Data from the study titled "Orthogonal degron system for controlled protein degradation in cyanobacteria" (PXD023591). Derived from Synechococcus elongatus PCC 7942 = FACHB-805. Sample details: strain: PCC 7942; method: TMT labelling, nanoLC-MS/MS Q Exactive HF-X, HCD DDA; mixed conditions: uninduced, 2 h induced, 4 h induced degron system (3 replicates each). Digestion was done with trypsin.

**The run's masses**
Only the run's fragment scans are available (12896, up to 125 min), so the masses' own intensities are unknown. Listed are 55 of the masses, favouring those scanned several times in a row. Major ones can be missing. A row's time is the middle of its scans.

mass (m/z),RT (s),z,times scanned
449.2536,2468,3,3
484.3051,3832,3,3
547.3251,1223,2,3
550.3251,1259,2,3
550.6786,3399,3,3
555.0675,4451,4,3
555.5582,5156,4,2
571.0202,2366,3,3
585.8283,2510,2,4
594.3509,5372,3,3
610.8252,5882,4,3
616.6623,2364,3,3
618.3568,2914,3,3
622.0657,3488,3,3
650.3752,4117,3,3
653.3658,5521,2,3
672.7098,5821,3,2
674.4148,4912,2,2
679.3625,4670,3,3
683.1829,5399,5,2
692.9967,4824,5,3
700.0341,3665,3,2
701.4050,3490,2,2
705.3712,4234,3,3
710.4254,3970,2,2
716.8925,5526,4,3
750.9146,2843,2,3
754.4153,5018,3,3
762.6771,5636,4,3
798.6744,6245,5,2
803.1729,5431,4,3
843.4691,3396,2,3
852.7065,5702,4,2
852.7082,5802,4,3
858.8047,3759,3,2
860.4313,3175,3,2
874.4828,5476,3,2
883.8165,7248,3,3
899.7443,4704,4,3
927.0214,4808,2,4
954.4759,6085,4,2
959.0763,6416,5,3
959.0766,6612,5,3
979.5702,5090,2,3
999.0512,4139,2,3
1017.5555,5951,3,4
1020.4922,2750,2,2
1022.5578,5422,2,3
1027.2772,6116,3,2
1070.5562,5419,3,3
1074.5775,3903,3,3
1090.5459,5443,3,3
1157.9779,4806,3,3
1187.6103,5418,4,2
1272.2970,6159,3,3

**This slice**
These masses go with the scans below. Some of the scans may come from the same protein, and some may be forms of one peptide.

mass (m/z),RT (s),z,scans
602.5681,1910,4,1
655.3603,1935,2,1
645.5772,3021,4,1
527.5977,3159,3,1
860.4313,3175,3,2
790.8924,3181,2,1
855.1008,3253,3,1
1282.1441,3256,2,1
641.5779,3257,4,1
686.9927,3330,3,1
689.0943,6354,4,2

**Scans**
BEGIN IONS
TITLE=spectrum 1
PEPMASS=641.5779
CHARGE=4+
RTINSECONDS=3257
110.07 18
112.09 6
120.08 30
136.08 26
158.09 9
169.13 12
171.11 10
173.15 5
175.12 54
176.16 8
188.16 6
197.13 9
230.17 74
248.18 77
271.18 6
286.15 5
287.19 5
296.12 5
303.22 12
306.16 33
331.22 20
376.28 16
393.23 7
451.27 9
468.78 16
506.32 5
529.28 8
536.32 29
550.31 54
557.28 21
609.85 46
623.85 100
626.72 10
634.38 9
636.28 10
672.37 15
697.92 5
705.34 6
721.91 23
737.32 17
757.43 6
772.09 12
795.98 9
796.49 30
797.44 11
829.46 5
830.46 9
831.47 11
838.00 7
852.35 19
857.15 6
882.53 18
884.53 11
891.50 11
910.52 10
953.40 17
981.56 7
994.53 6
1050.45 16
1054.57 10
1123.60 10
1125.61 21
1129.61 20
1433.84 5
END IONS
Possible peptides:
- (+229.16)-YK(+229.16)EGYFPVAPTDTSQDMR: 0.99
From: Glutamine synthetase (Synpcc7942_2156, Q31L83)
Assignments: immonium R-NH3 (112.09); immonium F (120.08); immonium Y (136.08); y1-NH3 (158.09); internal PV-CO (169.13); internal VA (171.11); y1 (175.12); internal PV (197.13); tag ion (230.17); y2 (306.16); b1 (393.23); b4 2+ (468.78); b5 2+ (550.31); b6 2+ (623.85); y5 (636.28); b7 2+ (672.37); b8 2+ (721.91); y6 (737.32); b9 2+ (757.43); b10-NH3 2+ (797.44); y7 (852.35); y8 (953.40); y9 (1050.45)
Another precursor seems to contribute: (+229.16)-YLQYLAQR, 2+, precursor 642.37. Ions: b2 (506.32); b3 (634.38); y7 (891.50); b5 (910.52); b6 (981.56)

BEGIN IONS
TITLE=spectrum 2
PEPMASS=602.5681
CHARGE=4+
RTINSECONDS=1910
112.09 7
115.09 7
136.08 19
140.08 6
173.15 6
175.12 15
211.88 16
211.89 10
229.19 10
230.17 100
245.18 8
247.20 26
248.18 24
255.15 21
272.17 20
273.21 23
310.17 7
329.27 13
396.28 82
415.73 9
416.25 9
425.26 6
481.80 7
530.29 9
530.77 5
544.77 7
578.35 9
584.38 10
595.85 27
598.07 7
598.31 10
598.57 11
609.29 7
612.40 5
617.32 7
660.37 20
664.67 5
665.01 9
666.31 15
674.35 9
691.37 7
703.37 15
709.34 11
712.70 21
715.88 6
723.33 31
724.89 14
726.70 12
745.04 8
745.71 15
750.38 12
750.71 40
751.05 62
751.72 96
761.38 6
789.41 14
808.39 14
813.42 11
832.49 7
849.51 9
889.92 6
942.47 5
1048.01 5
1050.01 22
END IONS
Possible peptides:
- (+229.16)-WNSGREEEGGNLGYK(+229.16)PR: 0.99
From: Glutamine synthetase (Synpcc7942_2156, Q31L83)
Assignments: immonium R-NH3 (112.09); immonium Y (136.08); y1 (175.12); tag ion (230.17); y2-NH3 (255.15); y2 (272.17); b5 2+ (415.73); b1 (416.25); y5 2+ (425.26); y6 2+ (481.80); b2 (530.29); b7 2+ (544.77); internal GYK(+229.16) (578.35); y9 2+ (595.85); precursor-H2O 4+ (598.07); precursor-NH3 4+ (598.31); precursor-NH3 4+ isotope (598.57); b8 2+ (609.29); y3-NH3 (612.40); b3 (617.32); y10 2+ (660.37); y16 3+ (664.67); y16 3+ isotope (665.01); b10 2+ (666.31); b4 (674.35); b15 3+ (712.70); y11-H2O 2+ (715.88); b11 2+ (723.33); y11 2+ (724.89); y12 2+ (789.41); b13 2+ (808.39); b5-NH3 (813.42); y5-NH3 (832.49); y5 (849.51); b14 2+ (889.92); b6-NH3 (942.47)

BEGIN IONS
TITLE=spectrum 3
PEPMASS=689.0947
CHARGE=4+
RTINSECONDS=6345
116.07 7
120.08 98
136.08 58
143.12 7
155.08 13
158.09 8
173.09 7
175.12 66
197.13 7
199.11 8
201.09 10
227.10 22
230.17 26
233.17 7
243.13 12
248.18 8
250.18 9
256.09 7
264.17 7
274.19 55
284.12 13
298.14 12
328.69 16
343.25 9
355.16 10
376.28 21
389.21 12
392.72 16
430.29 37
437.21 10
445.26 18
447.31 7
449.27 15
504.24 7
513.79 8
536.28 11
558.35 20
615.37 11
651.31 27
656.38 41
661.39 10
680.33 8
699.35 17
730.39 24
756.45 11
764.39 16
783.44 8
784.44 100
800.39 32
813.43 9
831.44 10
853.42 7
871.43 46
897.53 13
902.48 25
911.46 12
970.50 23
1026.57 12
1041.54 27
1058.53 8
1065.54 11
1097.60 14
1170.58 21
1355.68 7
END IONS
Possible peptides:
- (+229.16)-ASGIGDTAYFGPEAEFFIFDDVR: 0.90
From: Glutamine synthetase (Synpcc7942_2156, Q31L83)
Assignments: immonium F (120.08); immonium Y (136.08); y1-NH3 (158.09); y1 (175.12); tag ion (230.17); y2 (274.19); internal GPE (284.12); internal PEA (298.14); internal GPEA (355.16); y3 (389.21); b3 (445.26); y4 (504.24); b4 (558.35); b5 (615.37); y5 (651.31); b6 (730.39); y6 (764.39); b7-H2O (813.43); b7 (831.44); b8 (902.48); y7 (911.46); y8 (1058.53); b9 (1065.54)
Another precursor seems to contribute: (+229.16)-LSPEQIEAVATYVFDR, 3+, precursor 689.71. Ions: b2 (430.29); y3 (437.21); y4 (536.28); b4 (656.38); y5 (699.35); b5 (784.44); y6 (800.39); y7 (871.43); b6 (897.53); y8 (970.50); b7 (1026.57); y9 (1041.54); b8 (1097.60); y10 (1170.58)

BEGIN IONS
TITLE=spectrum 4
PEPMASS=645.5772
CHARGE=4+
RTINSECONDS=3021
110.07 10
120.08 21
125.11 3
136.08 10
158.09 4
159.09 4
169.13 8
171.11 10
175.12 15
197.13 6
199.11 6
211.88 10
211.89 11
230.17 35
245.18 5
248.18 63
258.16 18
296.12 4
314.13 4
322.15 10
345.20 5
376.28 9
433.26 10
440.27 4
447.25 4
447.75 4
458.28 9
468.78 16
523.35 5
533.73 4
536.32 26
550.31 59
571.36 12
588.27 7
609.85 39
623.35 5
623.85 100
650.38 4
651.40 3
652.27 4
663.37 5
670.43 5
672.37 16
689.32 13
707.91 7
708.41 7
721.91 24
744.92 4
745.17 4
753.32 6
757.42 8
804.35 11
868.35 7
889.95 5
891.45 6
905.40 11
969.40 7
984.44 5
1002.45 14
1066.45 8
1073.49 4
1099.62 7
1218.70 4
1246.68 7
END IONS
Relative to scan 1, the neutral mass is about 16.00 Da heavier. Recurring here: scan 1's b4 2+, b5 2+, b6 2+, b7 2+, b8 2+, b9 2+ and y1. Shifted by that mass: scan 1's y2 to 322.15, y5 to 652.27, y6 to 753.32, y7 to 868.35, y8 to 969.40.
Possible peptides:
- (+229.16)-YK(+229.16)EGYFPVAPTDTSQDM(+15.99)R: 0.99
From: Glutamine synthetase (Synpcc7942_2156, Q31L83)
Assignments: immonium F (120.08); immonium Y (136.08); y1-NH3 (158.09); internal PV-CO (169.13); internal VA (171.11); y1 (175.12); internal PV (197.13); internal PT (199.11); tag ion (230.17); y2-CH4SO (258.16); internal PTD-H2O (296.12); internal PTD (314.13); y2 (322.15); b3 2+ (440.27); b4 2+ (468.78); y9 2+ (533.73); b5 2+ (550.31); y5-CH4SO (588.27); b6 2+ (623.85); y5 (652.27); b7-H2O 2+ (663.37); b7 2+ (672.37); y6-CH4SO (689.32); b8 2+ (721.91); y6 (753.32); b9 2+ (757.42); y7-CH4SO (804.35); y7 (868.35); y8-CH4SO (905.40); y8 (969.40); y9-CH4SO (1002.45); y9 (1066.45); y10-CH4SO (1073.49); b5 (1099.62); a6 (1218.70); b6 (1246.68)

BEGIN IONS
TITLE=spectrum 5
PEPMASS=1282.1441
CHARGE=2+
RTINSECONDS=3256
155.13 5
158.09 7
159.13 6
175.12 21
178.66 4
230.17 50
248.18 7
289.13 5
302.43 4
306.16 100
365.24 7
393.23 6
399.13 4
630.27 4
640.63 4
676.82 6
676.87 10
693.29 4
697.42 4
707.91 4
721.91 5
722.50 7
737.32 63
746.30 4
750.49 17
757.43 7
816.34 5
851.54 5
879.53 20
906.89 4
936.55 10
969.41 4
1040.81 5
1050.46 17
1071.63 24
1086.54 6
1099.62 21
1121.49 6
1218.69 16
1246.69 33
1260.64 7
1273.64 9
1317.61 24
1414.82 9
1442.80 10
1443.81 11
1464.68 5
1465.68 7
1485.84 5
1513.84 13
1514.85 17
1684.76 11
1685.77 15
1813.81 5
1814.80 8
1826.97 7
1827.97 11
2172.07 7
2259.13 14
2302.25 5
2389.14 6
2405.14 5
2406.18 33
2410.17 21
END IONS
Same neutral mass as scan 1, at another charge and at about the same time. Shared peaks include scan 1's b1, b9 2+, y1, y2, y6 and y9.
Possible peptides:
- (+229.16)-YK(+229.16)EGYFPVAPTDTSQDMR: 0.99
From: Glutamine synthetase (Synpcc7942_2156, Q31L83)
Assignments: y1-NH3 (158.09); y1 (175.12); tag ion (230.17); y2-NH3 (289.13); y2 (306.16); a1 (365.24); b1 (393.23); internal PTDTSQ (630.27); a2 (722.50); y6 (737.32); b2 (750.49); b9 2+ (757.43); a3 (851.54); b3 (879.53); b4 (936.55); y9 (1050.46); a5 (1071.63); b5 (1099.62); y10 (1121.49); a6 (1218.69); b6 (1246.69); precursor-NH3 2+ (1273.64); y12 (1317.61); a8 (1414.82); b8 (1442.80); b8 isotope (1443.81); y13 (1464.68); y13 isotope (1465.68); b9 (1513.84); b9 isotope (1514.85); y15 (1684.76); y15 isotope (1685.77); y16 (1813.81); y16 isotope (1814.80); b12 (1826.97); b12 isotope (1827.97)

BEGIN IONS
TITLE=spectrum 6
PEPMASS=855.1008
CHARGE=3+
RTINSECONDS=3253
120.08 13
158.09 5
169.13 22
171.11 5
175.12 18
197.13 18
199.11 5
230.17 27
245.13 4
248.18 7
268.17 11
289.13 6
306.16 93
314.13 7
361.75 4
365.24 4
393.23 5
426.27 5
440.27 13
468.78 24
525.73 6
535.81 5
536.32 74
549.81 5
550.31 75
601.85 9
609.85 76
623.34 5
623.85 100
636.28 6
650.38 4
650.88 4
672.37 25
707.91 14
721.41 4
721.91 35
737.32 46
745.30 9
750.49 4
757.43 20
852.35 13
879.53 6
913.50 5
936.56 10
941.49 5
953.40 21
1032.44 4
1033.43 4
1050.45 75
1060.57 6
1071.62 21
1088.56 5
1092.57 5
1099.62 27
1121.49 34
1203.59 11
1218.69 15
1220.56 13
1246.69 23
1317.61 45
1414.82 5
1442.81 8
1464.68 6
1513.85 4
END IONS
The same neutral mass as scan 1, at another charge and at about the same time. Recurring here: that scan's b9 2+, y1, y2, y5, y6, y7, y8 and y9.
Possible peptides:
- (+229.16)-YK(+229.16)EGYFPVAPTDTSQDMR: 0.99
From: Glutamine synthetase (Synpcc7942_2156, Q31L83)
Assignments: immonium F (120.08); y1-NH3 (158.09); internal PV-CO (169.13); internal VA (171.11); y1 (175.12); internal PV (197.13); internal PT (199.11); tag ion (230.17); internal FP (245.13); internal PVA (268.17); y2-NH3 (289.13); y2 (306.16); internal PTD (314.13); a1 (365.24); b1 (393.23); b3 2+ (440.27); b4 2+ (468.78); y9 2+ (525.73); b5 2+ (550.31); b6 2+ (623.85); y5 (636.28); b7 2+ (672.37); b8 2+ (721.91); y6 (737.32); b2 (750.49); b9 2+ (757.43); y7 (852.35); b3 (879.53); b4 (936.56); y8 (953.40); y9-H2O (1032.44); y9-NH3 (1033.43); y9 (1050.45); a5 (1071.62); b5 (1099.62); y10 (1121.49); a6 (1218.69); y11 (1220.56); b6 (1246.69); y12 (1317.61); a8 (1414.82); b8 (1442.81); y13 (1464.68); b9 (1513.85)

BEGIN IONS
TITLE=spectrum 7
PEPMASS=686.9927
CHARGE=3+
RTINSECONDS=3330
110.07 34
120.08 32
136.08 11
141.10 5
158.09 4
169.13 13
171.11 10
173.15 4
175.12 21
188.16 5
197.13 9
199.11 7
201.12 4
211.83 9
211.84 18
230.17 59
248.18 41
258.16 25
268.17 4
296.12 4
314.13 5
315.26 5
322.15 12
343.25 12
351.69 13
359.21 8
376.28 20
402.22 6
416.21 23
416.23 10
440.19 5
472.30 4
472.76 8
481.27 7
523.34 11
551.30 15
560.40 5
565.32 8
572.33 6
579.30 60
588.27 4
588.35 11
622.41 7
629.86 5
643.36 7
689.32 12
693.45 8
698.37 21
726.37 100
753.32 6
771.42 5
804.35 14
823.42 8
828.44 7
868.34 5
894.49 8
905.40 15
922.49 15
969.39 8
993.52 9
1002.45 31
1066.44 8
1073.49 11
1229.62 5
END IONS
Relative to scan 4, this peptide measures about 520.32 Da lighter. Recurring here: scan 4's y1, y2, y6, y7, y8 and y9. Shifted by that mass: scan 4's b5 to 579.30 (b3 here), b6 to 726.37 (b4 here).
Possible peptides:
- (+229.16)-EGYFPVAPTDTSQDM(+15.99)R: 0.99
From: Glutamine synthetase (Synpcc7942_2156, Q31L83)
Assignments: immonium F (120.08); immonium Y (136.08); y1-NH3 (158.09); y1 (175.12); tag ion (230.17); y2-CH4SO (258.16); internal PVA (268.17); internal PTD-H2O (296.12); internal PTD (314.13); y2 (322.15); b1 (359.21); b2 (416.23); a3 (551.30); b3 (579.30); y5-CH4SO (588.27); y6-CH4SO (689.32); a4 (698.37); b4 (726.37); y6 (753.32); y7-CH4SO (804.35); b5 (823.42); y7 (868.34); a6 (894.49); y8-CH4SO (905.40); b6 (922.49); y8 (969.39); b7 (993.52); y9-CH4SO (1002.45); y9 (1066.44); y10-CH4SO (1073.49)

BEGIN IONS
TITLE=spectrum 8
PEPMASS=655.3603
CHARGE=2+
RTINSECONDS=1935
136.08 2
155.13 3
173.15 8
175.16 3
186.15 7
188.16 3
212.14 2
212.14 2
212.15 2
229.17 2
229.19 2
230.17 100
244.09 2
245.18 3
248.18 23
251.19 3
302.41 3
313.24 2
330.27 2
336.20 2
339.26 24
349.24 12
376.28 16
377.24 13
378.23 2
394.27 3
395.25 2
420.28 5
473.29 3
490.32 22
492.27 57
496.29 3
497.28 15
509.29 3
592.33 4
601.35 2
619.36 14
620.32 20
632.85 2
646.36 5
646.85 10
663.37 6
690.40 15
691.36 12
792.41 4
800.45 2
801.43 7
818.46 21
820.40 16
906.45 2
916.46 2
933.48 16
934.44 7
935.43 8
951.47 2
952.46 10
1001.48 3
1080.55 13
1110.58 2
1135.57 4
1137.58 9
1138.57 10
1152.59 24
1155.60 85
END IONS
Possible peptides:
- (+229.16)-FDQAENK(+229.16): 0.99
From: Glutamine synthetase (Synpcc7942_2156, Q31L83)
Assignments: tag ion (230.17); internal DQ (244.09); a1 (349.24); y1 (376.28); b1 (377.24); y2-NH3 (473.29); y2 (490.32); b2 (492.27); a3 (592.33); y3-H2O (601.35); y3 (619.36); b3 (620.32); precursor-H2O 2+ (646.36); precursor-NH3 2+ (646.85); a4 (663.37); y4 (690.40); b4 (691.36); a5 (792.41); y5-H2O (800.45); y5-NH3 (801.43); y5 (818.46); b5 (820.40); y6-NH3 (916.46); y6 (933.48)

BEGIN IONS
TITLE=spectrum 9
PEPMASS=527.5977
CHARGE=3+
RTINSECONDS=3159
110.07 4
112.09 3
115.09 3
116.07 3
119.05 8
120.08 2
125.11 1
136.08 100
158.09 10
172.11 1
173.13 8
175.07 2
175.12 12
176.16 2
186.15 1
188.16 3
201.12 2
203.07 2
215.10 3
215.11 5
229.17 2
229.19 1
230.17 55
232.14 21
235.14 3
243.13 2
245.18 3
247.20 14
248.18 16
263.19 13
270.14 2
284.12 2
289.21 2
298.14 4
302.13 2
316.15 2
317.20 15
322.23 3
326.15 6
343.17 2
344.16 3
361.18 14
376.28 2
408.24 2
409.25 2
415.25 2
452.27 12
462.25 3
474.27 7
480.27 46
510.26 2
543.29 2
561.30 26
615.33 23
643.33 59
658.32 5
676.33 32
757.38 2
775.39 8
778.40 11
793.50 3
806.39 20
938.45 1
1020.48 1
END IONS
Possible peptides:
- (+229.16)-SYYYVDSIEGR: 0.99
From: Glutamine synthetase (Synpcc7942_2156, Q31L83)
Assignments: immonium R-NH3 (112.09); immonium Y (136.08); y1-NH3 (158.09); internal SI-CO (173.13); internal DS-CO (175.07); y1 (175.12); internal SI (201.12); internal DS (203.07); internal VD (215.10); y2-NH3 (215.11); tag ion (230.17); y2 (232.14); internal IE (243.13); internal VDS-H2O (284.12); a1 (289.21); internal DSI-H2O (298.14); internal VDS (302.13); internal DSI (316.15); b1 (317.20); y3-H2O (343.17); y3-NH3 (344.16); y3 (361.18); a2 (452.27); b2-H2O (462.25); y4 (474.27); b2 (480.27); y5-H2O (543.29); y5 (561.30); a3 (615.33); b3 (643.33); y6-H2O (658.32); y6 (676.33); y7-H2O (757.38); y7 (775.39); a4 (778.40); b4 (806.39); y8 (938.45); b6 (1020.48)

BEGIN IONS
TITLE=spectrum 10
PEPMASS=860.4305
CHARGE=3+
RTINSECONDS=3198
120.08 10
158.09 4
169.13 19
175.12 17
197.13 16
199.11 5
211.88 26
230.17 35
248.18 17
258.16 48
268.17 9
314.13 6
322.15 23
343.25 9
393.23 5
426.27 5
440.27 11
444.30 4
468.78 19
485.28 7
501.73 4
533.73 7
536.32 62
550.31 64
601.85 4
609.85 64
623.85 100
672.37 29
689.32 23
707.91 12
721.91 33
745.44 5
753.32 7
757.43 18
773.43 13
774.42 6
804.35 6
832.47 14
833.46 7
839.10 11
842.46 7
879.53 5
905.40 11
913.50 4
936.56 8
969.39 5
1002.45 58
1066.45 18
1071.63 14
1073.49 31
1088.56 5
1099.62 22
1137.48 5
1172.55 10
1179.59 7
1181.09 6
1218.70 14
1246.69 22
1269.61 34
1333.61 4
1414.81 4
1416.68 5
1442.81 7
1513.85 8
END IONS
The same neutral mass as scan 4, in a different charge state, but 3 min later. The peaks in common include scan 4's b8 2+, b9 2+, y1, y2, y6, y8, y9 and y9 2+.
Possible peptides:
- (+229.16)-YK(+229.16)EGYFPVAPTDTSQDM(+15.99)R: 0.99
From: Glutamine synthetase (Synpcc7942_2156, Q31L83)
Assignments: immonium F (120.08); y1-NH3 (158.09); internal PV-CO (169.13); y1 (175.12); internal PV (197.13); internal PT (199.11); tag ion (230.17); y2-CH4SO (258.16); internal PVA (268.17); internal PTD (314.13); y2 (322.15); b1 (393.23); b3 2+ (440.27); b4 2+ (468.78); y9-CH4SO 2+ (501.73); y9 2+ (533.73); b5 2+ (550.31); b6 2+ (623.85); b7 2+ (672.37); y6-CH4SO (689.32); b8 2+ (721.91); y6 (753.32); b9 2+ (757.43); y7-CH4SO (804.35); precursor-CH4SO 3+ (839.10); b3 (879.53); y8-CH4SO (905.40); b4 (936.56); y8 (969.39); y9-CH4SO (1002.45); y9 (1066.45); a5 (1071.63); y10-CH4SO (1073.49); b5 (1099.62); y10 (1137.48); y11-CH4SO (1172.55); a6 (1218.70); b6 (1246.69); y12-CH4SO (1269.61); y12 (1333.61); a8 (1414.81); y13-CH4SO (1416.68); b8 (1442.81); b9 (1513.85)

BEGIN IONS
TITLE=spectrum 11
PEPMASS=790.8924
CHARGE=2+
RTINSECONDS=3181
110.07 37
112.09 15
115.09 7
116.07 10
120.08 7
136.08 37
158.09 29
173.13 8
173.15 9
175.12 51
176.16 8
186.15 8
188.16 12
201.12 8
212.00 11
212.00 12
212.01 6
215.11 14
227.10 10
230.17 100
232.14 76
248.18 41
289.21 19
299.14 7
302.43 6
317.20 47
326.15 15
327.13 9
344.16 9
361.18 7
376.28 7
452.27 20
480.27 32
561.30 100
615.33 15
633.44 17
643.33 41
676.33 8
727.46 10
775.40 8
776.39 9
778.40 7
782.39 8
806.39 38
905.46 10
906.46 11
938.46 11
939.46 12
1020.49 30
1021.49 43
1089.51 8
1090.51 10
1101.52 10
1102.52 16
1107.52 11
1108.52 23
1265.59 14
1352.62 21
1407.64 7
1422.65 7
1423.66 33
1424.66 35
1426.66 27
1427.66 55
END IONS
Same neutral mass as scan 9, at another charge and at about the same time. Recurring here: that scan's b6, y1, y2, y3, y5, y6, y7 and y8.
Possible peptides:
- (+229.16)-SYYYVDSIEGR: 0.99
From: Glutamine synthetase (Synpcc7942_2156, Q31L83)
Assignments: immonium R-NH3 (112.09); immonium Y (136.08); y1-NH3 (158.09); internal SI-CO (173.13); y1 (175.12); internal SI (201.12); y2-NH3 (215.11); tag ion (230.17); y2 (232.14); a1 (289.21); internal YY-CO (299.14); b1 (317.20); internal YY (327.13); y3-NH3 (344.16); y3 (361.18); a2 (452.27); b2 (480.27); y5 (561.30); a3 (615.33); b3 (643.33); y6 (676.33); y7 (775.40); a4 (778.40); b4 (806.39); b5 (905.46); y8 (938.46); y8 isotope (939.46); b6 (1020.49); b7-H2O (1089.51); b7-H2O isotope (1090.51); y9 (1101.52); b7 (1107.52)

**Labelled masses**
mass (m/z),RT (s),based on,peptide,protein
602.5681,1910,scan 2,(+229.16)-WNSGREEEGGNLGYK(+229.16)PR,Glutamine synthetase (Q31L83)
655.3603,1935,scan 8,(+229.16)-FDQAENK(+229.16),Glutamine synthetase (Q31L83)
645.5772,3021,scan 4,(+229.16)-YK(+229.16)EGYFPVAPTDTSQDM(+15.99)R,Glutamine synthetase (Q31L83)
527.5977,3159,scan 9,(+229.16)-SYYYVDSIEGR,Glutamine synthetase (Q31L83)
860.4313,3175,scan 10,(+229.16)-YK(+229.16)EGYFPVAPTDTSQDM(+15.99)R,Glutamine synthetase (Q31L83)
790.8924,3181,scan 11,(+229.16)-SYYYVDSIEGR,Glutamine synthetase (Q31L83)
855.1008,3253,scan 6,(+229.16)-YK(+229.16)EGYFPVAPTDTSQDMR,Glutamine synthetase (Q31L83)
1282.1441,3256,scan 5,(+229.16)-YK(+229.16)EGYFPVAPTDTSQDMR,Glutamine synthetase (Q31L83)
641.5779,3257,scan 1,(+229.16)-YK(+229.16)EGYFPVAPTDTSQDMR,Glutamine synthetase (Q31L83)
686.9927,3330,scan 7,(+229.16)-EGYFPVAPTDTSQDM(+15.99)R,Glutamine synthetase (Q31L83)
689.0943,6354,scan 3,(+229.16)-ASGIGDTAYFGPEAEFFIFDDVR,Glutamine synthetase (Q31L83)

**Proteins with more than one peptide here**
- Scans 1, 2, 3, 4, 5, 6, 7, 8, 9, 10 and 11: 6 peptides of Glutamine synthetase (Synpcc7942_2156, Q31L83). These scans cover residues 120-195 of its 473 residues.